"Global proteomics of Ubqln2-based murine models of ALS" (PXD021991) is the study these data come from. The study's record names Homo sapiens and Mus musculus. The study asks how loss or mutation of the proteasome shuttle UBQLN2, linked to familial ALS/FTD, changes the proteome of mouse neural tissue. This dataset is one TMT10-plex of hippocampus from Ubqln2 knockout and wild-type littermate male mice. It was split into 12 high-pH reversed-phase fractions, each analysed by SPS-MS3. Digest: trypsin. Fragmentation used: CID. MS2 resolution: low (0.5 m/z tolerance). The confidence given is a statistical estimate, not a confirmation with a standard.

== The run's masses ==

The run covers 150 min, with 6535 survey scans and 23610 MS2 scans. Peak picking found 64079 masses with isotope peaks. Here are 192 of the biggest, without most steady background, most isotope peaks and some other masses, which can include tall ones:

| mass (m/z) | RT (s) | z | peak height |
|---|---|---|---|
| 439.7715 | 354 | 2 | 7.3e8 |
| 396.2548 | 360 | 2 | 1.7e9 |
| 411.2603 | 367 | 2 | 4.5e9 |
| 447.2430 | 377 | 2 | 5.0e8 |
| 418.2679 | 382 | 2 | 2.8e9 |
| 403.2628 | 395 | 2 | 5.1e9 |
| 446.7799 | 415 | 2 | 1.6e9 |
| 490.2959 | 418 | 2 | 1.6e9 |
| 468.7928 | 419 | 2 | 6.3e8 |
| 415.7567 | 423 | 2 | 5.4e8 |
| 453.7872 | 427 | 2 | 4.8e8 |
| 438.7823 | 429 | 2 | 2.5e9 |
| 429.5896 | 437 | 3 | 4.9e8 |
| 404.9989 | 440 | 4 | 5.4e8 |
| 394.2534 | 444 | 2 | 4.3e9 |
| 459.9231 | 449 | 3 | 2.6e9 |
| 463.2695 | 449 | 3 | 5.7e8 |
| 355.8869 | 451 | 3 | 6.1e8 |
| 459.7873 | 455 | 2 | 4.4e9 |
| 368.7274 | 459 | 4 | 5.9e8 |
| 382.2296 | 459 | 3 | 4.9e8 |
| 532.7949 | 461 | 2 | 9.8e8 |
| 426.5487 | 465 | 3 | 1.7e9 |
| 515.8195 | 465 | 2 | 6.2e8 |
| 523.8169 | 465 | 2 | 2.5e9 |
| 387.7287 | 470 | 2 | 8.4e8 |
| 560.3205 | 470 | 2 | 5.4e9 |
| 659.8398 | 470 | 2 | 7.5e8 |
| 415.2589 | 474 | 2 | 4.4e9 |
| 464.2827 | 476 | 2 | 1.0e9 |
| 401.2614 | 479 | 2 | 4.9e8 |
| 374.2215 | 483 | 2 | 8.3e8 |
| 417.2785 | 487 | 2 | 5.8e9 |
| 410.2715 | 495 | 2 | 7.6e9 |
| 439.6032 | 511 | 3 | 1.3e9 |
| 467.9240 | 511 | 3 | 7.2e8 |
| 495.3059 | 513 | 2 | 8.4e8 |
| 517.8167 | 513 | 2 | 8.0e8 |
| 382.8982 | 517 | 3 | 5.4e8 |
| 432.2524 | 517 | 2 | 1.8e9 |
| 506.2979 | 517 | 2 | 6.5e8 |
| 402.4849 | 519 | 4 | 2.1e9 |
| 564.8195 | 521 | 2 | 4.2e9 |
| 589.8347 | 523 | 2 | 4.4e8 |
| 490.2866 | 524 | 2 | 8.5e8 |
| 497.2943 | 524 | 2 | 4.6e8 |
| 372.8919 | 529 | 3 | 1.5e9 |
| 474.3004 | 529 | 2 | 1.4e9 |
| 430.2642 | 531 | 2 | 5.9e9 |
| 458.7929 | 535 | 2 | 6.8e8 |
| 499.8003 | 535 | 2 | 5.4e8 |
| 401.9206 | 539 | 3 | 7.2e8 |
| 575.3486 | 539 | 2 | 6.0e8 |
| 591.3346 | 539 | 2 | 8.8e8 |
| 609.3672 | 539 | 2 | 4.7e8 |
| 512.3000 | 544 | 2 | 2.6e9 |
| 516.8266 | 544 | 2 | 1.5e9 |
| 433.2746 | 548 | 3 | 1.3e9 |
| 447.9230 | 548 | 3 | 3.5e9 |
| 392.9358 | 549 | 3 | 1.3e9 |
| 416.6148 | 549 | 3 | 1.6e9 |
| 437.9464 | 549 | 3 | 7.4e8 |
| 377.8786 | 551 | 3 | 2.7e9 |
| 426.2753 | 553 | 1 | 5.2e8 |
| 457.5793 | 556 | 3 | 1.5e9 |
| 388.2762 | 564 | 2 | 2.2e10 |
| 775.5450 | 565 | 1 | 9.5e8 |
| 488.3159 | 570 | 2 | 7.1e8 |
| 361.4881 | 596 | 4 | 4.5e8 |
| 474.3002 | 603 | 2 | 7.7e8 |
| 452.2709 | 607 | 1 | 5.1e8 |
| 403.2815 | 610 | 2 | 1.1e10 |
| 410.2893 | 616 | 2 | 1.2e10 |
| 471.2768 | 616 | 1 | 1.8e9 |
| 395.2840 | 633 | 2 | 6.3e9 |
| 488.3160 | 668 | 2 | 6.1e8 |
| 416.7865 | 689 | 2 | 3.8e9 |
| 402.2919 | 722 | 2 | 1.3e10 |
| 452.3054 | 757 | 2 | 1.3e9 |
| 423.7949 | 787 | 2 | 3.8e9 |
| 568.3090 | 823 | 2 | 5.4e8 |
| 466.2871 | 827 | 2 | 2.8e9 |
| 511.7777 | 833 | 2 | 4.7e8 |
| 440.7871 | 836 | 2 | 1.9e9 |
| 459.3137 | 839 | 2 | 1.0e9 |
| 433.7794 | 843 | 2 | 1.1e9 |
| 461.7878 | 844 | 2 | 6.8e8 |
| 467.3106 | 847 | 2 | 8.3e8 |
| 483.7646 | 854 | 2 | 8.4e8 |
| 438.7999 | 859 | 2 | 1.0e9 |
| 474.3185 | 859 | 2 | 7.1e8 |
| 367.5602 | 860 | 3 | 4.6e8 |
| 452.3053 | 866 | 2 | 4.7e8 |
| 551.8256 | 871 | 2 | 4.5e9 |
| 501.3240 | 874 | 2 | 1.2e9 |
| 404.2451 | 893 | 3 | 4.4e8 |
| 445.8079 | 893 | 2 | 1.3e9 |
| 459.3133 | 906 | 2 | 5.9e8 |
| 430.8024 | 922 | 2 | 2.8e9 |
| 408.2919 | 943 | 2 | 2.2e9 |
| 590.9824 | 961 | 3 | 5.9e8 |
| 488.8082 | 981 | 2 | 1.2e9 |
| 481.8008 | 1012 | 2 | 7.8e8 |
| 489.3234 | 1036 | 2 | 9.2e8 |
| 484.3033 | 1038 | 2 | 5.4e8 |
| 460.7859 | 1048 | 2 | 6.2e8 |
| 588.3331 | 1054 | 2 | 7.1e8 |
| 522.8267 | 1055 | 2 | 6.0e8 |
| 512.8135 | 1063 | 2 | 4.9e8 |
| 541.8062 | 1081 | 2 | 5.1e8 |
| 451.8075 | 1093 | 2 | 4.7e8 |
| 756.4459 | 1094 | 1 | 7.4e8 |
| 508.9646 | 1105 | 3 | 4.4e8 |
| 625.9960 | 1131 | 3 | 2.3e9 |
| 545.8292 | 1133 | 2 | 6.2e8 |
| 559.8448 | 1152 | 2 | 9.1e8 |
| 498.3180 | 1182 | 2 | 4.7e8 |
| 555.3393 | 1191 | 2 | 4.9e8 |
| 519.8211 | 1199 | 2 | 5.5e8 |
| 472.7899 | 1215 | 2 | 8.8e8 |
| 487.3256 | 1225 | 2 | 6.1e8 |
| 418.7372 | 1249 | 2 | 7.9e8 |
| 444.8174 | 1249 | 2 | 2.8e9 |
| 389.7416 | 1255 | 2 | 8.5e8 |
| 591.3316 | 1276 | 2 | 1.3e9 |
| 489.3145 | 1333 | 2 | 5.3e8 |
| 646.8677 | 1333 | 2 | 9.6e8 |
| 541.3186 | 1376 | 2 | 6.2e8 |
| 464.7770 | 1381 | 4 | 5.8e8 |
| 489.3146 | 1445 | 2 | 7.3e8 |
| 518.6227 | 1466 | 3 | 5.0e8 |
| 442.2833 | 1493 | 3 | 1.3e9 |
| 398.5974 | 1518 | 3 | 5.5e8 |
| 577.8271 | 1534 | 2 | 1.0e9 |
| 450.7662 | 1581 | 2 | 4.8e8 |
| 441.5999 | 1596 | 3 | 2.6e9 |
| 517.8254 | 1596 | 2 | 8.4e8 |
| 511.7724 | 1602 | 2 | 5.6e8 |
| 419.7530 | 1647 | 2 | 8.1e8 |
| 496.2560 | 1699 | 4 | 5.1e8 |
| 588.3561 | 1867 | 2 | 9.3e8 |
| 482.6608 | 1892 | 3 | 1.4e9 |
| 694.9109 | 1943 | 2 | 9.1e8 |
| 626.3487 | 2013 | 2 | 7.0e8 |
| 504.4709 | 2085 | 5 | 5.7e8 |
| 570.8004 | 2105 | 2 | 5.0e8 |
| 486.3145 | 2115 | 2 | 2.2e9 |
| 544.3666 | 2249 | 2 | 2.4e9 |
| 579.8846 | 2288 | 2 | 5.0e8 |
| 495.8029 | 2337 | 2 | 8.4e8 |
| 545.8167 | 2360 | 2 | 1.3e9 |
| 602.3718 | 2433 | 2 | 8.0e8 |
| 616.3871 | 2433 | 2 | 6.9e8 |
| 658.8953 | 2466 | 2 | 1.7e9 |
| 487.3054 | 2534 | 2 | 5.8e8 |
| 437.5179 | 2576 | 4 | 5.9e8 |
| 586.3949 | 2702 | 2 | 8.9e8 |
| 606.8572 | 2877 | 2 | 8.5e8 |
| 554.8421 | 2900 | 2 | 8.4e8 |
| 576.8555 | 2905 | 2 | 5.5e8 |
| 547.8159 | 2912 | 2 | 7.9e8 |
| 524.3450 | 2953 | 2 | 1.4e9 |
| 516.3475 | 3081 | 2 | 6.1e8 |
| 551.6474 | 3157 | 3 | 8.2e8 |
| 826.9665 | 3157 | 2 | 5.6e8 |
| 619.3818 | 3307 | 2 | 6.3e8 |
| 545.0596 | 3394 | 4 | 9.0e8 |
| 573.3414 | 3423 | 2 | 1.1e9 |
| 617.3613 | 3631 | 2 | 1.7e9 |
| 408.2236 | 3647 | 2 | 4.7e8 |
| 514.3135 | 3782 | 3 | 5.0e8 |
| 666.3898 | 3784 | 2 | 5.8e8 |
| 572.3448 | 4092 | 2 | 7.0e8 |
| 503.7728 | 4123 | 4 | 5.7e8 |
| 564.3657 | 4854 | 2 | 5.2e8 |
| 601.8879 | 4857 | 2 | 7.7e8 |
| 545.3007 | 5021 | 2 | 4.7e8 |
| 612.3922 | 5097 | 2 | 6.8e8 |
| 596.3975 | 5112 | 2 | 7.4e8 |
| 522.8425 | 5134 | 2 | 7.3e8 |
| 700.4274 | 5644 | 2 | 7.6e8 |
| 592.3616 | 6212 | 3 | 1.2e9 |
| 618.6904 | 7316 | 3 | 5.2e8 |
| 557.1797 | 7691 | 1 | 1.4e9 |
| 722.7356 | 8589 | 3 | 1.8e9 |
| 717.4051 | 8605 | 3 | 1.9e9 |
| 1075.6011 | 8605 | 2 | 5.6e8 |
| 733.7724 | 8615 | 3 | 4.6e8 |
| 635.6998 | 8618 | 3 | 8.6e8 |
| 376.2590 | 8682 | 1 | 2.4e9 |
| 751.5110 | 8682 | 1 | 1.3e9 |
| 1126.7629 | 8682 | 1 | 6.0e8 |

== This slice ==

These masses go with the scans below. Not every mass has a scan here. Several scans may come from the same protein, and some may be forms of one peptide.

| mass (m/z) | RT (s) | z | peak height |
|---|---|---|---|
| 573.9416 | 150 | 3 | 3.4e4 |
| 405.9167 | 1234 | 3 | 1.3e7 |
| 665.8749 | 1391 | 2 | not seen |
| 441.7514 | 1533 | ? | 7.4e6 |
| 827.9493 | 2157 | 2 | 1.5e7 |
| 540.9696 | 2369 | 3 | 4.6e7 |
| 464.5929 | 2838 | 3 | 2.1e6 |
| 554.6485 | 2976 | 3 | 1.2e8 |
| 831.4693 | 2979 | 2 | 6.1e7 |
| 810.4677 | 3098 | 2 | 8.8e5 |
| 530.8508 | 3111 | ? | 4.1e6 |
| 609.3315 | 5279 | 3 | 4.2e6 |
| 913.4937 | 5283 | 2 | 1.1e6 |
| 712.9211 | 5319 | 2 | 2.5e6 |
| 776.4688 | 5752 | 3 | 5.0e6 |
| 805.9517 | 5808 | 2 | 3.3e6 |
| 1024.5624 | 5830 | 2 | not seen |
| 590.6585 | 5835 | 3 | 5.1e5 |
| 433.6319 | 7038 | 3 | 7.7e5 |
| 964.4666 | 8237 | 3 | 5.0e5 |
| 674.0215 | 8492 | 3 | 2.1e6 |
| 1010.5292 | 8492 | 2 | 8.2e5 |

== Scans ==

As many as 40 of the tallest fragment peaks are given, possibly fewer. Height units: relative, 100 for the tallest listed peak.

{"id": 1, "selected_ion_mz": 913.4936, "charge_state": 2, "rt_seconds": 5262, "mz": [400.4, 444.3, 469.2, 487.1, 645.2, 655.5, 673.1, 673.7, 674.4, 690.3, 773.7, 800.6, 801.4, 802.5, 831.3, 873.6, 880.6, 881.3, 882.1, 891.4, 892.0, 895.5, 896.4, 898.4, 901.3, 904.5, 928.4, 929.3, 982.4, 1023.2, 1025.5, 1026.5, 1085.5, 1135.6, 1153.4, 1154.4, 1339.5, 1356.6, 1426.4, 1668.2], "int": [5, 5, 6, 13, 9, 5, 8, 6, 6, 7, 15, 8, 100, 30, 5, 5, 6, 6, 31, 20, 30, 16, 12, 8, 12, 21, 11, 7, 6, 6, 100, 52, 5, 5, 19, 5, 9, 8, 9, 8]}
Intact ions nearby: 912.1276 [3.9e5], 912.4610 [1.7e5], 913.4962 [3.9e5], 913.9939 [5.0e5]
Explained peaks: b3-H2O 469.2, b3 487.1, a4 645.2, b4 673.1, b5 801.4, b5 isotope 802.5, y7 831.3, b6-NH3 881.3, b6 898.4, prec-H2O++ 904.5, y8 928.4, y8 isotope 929.3, y9 1025.5, y9 isotope 1026.5, y10-H2O 1135.6, y10 1153.4, y10 isotope 1154.4, y11 1339.5, b10 1356.6, y12 1426.4
Candidate sequences: {"(+229.16)-GLSWQPPPYTPTPR": "confident"}

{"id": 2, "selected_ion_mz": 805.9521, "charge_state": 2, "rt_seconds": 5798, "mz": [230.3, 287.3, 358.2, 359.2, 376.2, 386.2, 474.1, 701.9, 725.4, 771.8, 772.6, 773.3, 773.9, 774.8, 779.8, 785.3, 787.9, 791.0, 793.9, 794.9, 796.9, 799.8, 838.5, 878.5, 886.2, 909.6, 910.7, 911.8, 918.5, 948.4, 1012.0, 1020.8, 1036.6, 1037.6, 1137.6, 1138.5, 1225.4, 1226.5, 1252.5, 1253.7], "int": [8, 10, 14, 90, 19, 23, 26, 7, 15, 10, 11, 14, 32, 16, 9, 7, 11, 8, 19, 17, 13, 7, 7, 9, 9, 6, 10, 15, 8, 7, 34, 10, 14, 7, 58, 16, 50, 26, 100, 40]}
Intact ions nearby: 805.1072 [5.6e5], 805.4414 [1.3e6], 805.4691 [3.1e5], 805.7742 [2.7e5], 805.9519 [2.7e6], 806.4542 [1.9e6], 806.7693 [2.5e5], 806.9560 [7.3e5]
Explained peaks: b1 287.3, a2 358.2, y3 359.2, b2 386.2, y4 474.1, b5 725.4, y7 773.3, prec-H2O++ 796.9, b6 838.5, b7 909.6, b9 1137.6, b9 isotope 1138.5, y11 1225.4, y11 isotope 1226.5, b10 1252.5, b10 isotope 1253.7
Candidate sequences: {"(+229.16)-GVPIEIALDDPSR": "confident"}

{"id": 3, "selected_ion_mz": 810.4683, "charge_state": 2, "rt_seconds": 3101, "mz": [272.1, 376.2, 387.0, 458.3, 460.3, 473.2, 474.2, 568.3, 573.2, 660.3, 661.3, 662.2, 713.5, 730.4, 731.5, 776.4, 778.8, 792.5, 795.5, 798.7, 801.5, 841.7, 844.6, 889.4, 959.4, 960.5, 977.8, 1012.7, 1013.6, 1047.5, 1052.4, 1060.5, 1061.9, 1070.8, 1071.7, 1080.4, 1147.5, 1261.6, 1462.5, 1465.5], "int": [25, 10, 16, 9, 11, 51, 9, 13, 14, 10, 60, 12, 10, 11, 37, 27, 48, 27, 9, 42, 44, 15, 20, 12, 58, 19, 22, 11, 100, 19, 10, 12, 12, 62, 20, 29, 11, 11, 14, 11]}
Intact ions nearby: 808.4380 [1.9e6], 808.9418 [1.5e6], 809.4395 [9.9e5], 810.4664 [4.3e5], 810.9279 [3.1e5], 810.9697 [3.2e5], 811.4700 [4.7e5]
Explained peaks: y1 376.2, b2 460.3, y2 473.2, y2 isotope 474.2, b3 573.2, b4 660.3, y4 661.3, y4 isotope 662.2, b5 731.5, y5 776.4, prec-H2O++ 801.5, b6 844.6, y6 889.4, b7 959.4, y7 960.5, y8 1047.5, b8 1060.5, b9 1147.5, y10 1261.6
Candidate sequences: {"(+229.16)-ETISAIDTSPK(+229.16)": "confident"}

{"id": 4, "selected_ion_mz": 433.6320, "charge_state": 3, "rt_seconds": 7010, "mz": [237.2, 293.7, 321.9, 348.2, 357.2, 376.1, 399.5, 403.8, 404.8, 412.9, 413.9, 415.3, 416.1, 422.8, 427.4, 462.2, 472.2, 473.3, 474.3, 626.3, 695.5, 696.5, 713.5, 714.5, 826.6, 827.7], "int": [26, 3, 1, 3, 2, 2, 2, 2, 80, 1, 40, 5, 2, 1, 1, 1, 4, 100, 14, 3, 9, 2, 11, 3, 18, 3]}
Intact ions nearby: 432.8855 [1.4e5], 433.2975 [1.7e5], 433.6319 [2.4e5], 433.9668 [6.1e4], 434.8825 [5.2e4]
Explained peaks: y2++ 237.2, y3++ 293.7, b5-H2O++ 348.2, b5++ 357.2, b6-H2O++ 404.8, b6++ 413.9, y2 473.3, y2 isotope 474.3, b4 626.3, b5-H2O 695.5, b5-H2O isotope 696.5, b5 713.5, b5 isotope 714.5, b6 826.6, b6 isotope 827.7
Candidate sequences: {"(+229.16)-LIGISLPK(+229.16)": "confident"}

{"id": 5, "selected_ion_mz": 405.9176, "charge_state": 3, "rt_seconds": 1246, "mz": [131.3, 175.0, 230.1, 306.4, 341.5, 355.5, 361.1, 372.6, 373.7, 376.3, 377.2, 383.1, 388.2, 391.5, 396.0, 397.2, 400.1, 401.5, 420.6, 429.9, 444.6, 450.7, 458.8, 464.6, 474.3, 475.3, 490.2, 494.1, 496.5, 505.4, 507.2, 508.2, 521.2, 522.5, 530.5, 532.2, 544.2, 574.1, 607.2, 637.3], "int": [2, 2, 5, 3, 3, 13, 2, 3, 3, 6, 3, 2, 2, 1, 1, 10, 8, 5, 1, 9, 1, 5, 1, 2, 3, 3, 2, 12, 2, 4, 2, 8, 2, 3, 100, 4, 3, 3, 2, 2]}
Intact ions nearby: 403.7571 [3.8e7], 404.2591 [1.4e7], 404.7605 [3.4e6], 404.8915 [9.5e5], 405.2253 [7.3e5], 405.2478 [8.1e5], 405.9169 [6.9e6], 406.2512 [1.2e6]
Explained peaks: no ion series assigned
Candidate sequences: {"(+229.16)-SRAEALLAR": "unlikely", "(+229.16)-EAARTAVLR": "unlikely"}

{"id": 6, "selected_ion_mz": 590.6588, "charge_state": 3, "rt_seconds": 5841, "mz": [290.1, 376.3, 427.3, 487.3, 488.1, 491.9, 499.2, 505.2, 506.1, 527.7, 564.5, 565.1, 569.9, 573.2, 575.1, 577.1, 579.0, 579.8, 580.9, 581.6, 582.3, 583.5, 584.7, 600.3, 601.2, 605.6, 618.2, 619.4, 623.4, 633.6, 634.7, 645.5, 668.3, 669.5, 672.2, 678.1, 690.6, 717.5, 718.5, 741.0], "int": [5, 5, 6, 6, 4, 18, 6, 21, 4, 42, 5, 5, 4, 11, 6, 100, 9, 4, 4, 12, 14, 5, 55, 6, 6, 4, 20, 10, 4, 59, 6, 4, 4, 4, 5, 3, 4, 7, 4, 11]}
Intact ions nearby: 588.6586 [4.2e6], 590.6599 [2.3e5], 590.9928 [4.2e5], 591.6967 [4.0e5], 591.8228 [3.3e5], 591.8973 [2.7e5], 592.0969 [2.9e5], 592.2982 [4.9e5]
Explained peaks: y2 290.1, b7++ 491.9, y4 505.2, y4 isotope 506.1, b8++ 527.7, y10++ 573.2, b9++ 577.1, prec-H2O+++ 584.7, y5-H2O 600.3, y5 618.2, b10++ 633.6, b12++ 741.0
Candidate sequences: {"(+229.16)-ANIPEVEAVLNTDR": "probable"}

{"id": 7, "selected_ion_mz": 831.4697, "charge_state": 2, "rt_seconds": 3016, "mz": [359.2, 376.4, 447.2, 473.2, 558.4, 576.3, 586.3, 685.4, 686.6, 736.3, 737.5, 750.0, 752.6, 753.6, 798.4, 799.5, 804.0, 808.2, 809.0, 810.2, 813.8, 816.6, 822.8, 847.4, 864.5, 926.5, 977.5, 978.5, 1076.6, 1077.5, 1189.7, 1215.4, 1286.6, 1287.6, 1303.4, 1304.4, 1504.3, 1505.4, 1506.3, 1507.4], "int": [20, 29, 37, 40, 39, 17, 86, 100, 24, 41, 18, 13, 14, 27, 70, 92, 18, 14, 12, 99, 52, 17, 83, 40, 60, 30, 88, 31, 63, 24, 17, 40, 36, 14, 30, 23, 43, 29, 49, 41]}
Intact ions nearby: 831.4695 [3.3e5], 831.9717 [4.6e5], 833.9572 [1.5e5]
Explained peaks: b1 359.2, y1 376.4, y2 447.2, b2 473.2, a3 558.4, y3 576.3, b3 586.3, b4 685.4, y4 736.3, y4 isotope 737.5, b5 798.4, prec-H2O++ 822.8, y5 864.5, b6 926.5, y6 977.5, y6 isotope 978.5, y7 1076.6, y7 isotope 1077.5, y8 1189.7, b8 1215.4, b9 1286.6, b9 isotope 1287.6, y9 1303.4, y9 isotope 1304.4
Candidate sequences: {"(+229.16)-ENIVIQC(+57.02)EAK(+229.16)": "confident"}

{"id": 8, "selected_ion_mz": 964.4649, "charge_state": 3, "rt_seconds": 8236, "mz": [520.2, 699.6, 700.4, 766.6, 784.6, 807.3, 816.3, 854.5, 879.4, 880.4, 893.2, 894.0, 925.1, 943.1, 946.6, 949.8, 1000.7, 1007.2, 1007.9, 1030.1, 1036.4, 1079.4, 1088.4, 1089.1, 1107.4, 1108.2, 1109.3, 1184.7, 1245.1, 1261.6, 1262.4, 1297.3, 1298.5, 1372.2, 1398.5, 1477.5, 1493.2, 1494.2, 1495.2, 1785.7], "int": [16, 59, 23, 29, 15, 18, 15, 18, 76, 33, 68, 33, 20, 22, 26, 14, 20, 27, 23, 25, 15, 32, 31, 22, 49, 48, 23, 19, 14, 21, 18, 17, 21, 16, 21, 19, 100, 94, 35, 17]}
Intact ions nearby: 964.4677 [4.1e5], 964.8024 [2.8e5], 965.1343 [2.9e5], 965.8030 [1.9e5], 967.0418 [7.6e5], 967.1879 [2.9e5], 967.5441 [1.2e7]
Explained peaks: a3 520.2, b11++ 699.6, y14-NH3++ or y14-H2O++ 807.3, y7-H2O or y14++ 816.3, b6 879.4, b6 isotope 880.4, y16++ 893.2, y18++ 1007.2, y9 1036.4, b18++ 1079.4, b8 or y20++ 1107.4, b10 1261.6, b10 isotope 1262.4, y11 1297.3, b11 1398.5
Candidate sequences: {"(+229.16)-GFNMSIPMPGHPVNFSDVTMEQAR": "probable"}

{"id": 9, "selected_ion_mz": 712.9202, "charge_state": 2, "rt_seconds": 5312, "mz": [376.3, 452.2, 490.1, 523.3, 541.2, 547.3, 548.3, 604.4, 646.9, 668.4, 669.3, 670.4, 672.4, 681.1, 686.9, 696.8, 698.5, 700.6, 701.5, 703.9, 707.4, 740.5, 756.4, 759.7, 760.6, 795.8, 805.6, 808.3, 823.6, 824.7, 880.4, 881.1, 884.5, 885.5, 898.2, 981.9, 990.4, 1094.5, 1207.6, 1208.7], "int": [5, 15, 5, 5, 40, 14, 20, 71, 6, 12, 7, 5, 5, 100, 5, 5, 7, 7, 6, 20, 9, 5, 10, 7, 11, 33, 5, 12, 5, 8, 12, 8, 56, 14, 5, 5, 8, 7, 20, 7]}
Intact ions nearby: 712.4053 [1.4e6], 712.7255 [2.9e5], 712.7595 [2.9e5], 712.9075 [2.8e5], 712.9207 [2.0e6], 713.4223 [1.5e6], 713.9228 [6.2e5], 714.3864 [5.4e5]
Explained peaks: y5-H2O 523.3, y5 541.2, b4-NH3 668.4, prec-H2O++ 703.9, y7 740.5, b5 756.4, b6 884.5, b6 isotope 885.5, b8 1094.5, b9 1207.6, b9 isotope 1208.7
Candidate sequences: {"(+229.16)-QVEVAQPLLQA": "confident"}

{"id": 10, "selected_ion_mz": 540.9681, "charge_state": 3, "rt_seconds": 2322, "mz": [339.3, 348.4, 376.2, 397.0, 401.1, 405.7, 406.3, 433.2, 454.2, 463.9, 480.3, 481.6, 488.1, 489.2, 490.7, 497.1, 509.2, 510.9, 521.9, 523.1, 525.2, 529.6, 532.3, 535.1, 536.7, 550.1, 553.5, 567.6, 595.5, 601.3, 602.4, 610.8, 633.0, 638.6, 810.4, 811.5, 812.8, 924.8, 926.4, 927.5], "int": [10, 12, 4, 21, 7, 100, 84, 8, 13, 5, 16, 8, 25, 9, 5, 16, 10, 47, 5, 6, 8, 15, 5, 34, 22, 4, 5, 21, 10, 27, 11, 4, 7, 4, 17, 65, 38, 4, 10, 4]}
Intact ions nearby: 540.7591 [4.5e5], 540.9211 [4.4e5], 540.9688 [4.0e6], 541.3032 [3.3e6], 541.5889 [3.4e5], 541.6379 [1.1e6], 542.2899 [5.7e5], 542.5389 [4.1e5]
Explained peaks: b4++ 348.4, y3 401.1, b5++ 405.7, y7++ 406.3, b6++ 454.2, y8++ 463.9, b2 480.3, y4 488.1, y4 isotope 489.2, b7++ 510.9, prec-H2O+++ 535.1, b8++ 567.6, y5 601.3, y5 isotope 602.4, b9++ 610.8, b5 810.4, y7 811.5, y8 926.4, y8 isotope 927.5
Candidate sequences: {"(+229.16)-LHSQDPLLSPER": "confident"}

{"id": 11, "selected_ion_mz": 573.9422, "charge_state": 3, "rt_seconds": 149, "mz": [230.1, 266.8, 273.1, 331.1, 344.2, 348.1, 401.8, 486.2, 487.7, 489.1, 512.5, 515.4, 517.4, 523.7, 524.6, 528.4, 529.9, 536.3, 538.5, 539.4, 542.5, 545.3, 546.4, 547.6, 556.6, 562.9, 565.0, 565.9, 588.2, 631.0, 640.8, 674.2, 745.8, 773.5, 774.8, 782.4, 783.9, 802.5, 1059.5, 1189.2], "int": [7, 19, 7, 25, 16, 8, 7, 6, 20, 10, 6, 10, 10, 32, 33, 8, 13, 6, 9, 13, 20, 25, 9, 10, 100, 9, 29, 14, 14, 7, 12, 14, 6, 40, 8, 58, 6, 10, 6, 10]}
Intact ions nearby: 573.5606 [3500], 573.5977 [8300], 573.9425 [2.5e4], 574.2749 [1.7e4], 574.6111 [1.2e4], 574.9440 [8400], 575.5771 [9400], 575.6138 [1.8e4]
Explained peaks: y5++ 266.8, b3++ 273.1, y2 331.1, b6++ 401.8, a3 517.4, y10++ 523.7, b3 545.3, b3 isotope 546.4, y11++ 588.2, b4 674.2, b13++ 773.5, b6 802.5, b8 1059.5
Candidate sequences: {"(+229.16)-GEEEAGQEEGGSRR": "confident"}

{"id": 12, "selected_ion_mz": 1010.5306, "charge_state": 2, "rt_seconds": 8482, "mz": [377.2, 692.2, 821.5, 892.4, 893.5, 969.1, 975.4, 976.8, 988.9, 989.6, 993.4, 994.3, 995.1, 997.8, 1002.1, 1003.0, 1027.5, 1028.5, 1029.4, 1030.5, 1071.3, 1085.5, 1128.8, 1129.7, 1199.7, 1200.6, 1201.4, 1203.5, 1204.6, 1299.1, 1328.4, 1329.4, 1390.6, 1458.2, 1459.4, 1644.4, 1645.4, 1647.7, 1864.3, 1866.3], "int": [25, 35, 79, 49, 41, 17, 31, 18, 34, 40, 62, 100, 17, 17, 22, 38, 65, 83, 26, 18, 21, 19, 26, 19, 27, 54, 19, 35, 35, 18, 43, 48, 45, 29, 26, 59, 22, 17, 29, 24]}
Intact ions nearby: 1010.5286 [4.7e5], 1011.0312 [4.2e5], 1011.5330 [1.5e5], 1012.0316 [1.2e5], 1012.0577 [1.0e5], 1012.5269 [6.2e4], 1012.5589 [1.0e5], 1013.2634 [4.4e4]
Explained peaks: b1 377.2, b3 692.2, b4 821.5, b5 892.4, b6-H2O 975.4, b6 993.4, y8 1027.5, y9 1128.8, y9 isotope 1129.7, y10 1199.7, b8 1203.5, y11 1328.4
Candidate sequences: {"(+229.16)-FWEEATPIWITNQR": "confident"}

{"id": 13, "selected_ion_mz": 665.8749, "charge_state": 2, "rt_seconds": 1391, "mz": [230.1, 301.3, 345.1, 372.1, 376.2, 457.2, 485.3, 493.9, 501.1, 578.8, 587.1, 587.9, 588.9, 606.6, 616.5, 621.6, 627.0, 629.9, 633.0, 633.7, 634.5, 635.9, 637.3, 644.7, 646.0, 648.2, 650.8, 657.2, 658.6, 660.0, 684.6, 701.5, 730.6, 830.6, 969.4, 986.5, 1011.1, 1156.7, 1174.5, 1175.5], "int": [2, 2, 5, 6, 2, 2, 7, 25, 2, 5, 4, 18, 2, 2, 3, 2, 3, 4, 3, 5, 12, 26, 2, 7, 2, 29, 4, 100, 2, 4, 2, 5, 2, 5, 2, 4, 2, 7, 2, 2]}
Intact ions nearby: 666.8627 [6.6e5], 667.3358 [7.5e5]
Explained peaks: b1 345.1, y7++ 493.9, prec-H2O++ 657.2, y5 701.5, y6 830.6, y7 986.5, b7 1156.7
Candidate sequences: {"(+229.16)-DRELWVQR": "probable"}

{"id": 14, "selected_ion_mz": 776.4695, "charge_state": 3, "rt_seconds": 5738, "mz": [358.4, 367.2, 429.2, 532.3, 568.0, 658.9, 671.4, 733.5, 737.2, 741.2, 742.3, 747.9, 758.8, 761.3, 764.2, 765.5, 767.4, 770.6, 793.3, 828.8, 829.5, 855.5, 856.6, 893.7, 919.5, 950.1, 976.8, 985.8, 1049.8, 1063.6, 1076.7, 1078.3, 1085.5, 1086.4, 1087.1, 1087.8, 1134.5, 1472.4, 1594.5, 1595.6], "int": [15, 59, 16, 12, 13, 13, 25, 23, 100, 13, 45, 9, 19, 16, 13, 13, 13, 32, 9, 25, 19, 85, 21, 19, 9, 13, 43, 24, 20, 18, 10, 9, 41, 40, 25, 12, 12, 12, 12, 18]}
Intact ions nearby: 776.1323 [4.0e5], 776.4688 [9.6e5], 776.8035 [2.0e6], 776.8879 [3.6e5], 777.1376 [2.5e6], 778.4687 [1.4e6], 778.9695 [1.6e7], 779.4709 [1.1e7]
Explained peaks: y2++ 367.2, b2 429.2, y7++ 568.0, b4 671.4, y2 733.5, y10++ 737.2, b5 742.3, prec-H2O+++ 770.6, y11++ 793.3, b6 855.5, b6 isotope 856.6, y13++ 893.7, y4 919.5, y14++ 950.1, b15++ 976.8, y15++ 985.8, y6 1063.6
Candidate sequences: {"(+229.16)-QALEALPQLASGADK(+229.16)K(+229.16)": "confident"}

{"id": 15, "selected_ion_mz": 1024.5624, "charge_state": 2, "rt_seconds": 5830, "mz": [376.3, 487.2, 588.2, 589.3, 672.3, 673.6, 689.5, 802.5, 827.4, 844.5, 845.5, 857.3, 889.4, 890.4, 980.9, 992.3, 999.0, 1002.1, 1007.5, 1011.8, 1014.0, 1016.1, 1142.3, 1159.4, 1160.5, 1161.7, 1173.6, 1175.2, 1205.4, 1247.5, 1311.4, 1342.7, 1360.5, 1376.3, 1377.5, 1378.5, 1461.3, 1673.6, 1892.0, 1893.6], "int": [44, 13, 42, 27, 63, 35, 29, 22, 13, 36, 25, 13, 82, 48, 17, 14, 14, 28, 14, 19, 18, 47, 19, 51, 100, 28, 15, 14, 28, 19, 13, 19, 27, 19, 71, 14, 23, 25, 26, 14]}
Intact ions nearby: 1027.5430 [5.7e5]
Explained peaks: y1 376.3, y3 588.2, b4 672.3, y4 689.5, y5 802.5, b6-NH3 827.4, b6 844.5, b6 isotope 845.5, y6 889.4, y6 isotope 890.4, b9 1159.4
Candidate sequences: {"(+229.16)-LTLDGDTVDSITPDK(+229.16)": "confident"}

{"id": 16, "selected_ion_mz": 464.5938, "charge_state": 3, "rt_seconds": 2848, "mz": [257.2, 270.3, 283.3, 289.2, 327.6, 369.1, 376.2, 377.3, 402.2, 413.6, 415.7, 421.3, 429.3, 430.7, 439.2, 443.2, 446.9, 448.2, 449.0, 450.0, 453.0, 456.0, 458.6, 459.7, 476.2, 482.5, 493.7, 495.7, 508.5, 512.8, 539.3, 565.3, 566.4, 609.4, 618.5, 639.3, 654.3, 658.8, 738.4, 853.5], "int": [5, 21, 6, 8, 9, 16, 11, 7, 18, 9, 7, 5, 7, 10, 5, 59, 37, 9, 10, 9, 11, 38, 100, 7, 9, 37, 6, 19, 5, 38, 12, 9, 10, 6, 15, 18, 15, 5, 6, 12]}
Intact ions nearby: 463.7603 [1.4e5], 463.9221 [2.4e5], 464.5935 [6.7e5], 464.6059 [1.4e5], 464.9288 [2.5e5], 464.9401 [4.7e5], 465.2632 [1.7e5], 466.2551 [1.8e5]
Explained peaks: y4++ 270.3, y2 289.2, y5++ 327.6, y3 402.2, b2 476.2, b6++ 495.7, y4 539.3, b8++ 609.4, b3 639.3, y5 654.3, b4 738.4, b5 853.5
Candidate sequences: {"(+229.16)-VFYVDHINR": "confident"}

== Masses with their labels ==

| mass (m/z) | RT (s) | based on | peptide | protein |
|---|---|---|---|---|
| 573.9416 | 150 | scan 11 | (+229.16)-GEEEAGQEEGGSRR | Huwe1 |
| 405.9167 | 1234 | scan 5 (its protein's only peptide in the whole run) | (+229.16)-SRAEALLAR (only a guess) | LENG1, if the peptide is right (rests on one peptide) |
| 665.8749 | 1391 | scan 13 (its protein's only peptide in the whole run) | (+229.16)-DRELWVQR | Ufc1 (rests on one peptide) |
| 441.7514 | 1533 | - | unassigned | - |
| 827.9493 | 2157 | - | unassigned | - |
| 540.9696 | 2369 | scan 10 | (+229.16)-LHSQDPLLSPER | Shisa6 |
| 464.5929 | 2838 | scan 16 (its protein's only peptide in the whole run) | (+229.16)-VFYVDHINR | Hecw1 (rests on one peptide) |
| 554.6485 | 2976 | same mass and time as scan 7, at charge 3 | (+229.16)-ENIVIQC(+57.02)EAK(+229.16) | Nrcam |
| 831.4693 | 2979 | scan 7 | (+229.16)-ENIVIQC(+57.02)EAK(+229.16) | Nrcam |
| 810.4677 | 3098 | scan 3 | (+229.16)-ETISAIDTSPK(+229.16) | Shisa6 |
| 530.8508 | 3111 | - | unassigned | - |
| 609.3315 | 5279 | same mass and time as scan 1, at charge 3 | (+229.16)-GLSWQPPPYTPTPR | Huwe1 |
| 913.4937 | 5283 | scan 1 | (+229.16)-GLSWQPPPYTPTPR | Huwe1 |
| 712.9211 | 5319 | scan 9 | (+229.16)-QVEVAQPLLQA | Enpp5 |
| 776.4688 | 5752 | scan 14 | (+229.16)-QALEALPQLASGADK(+229.16)K(+229.16) | Exoc2 |
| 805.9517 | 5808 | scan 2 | (+229.16)-GVPIEIALDDPSR | Nrcam |
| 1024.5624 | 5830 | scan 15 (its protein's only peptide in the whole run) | (+229.16)-LTLDGDTVDSITPDK(+229.16) | Ddhd1 (rests on one peptide) |
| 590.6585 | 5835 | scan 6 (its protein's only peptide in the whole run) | (+229.16)-ANIPEVEAVLNTDR | Trpc4ap (rests on one peptide) |
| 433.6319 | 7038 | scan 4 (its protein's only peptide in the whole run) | (+229.16)-LIGISLPK(+229.16) | Ptprj (rests on one peptide) |
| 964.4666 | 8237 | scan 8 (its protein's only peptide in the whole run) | (+229.16)-GFNMSIPMPGHPVNFSDVTMEQAR | Atg7 (rests on one peptide) |
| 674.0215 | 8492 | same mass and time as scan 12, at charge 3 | (+229.16)-FWEEATPIWITNQR | Enpp5 |
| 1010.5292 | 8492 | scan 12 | (+229.16)-FWEEATPIWITNQR | Enpp5 |

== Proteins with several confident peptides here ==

- Scans 1 and 11: 2 peptides of E3 ubiquitin-protein ligase HUWE1 (Huwe1, Q7TMY8). These scans cover residues 1112-1125 and 1300-1313 of its 4377 residues.
- Scans 2 and 7: 2 peptides of Neuronal cell adhesion molecule (Nrcam, Q810U4). These scans cover residues 56-65 and 392-404 of its 1256 residues.
- Scans 3 and 10: 2 peptides of Protein shisa-6 (Shisa6, Q3UH99). These scans cover residues 239-249 and 426-437 of its 525 residues.
- Scans 9 and 12: 2 peptides of Ectonucleotide pyrophosphatase/phosphodiesterase family member 5 (Enpp5, Q9EQG7). These scans cover residues 116-129 and 467-477 of its 477 residues.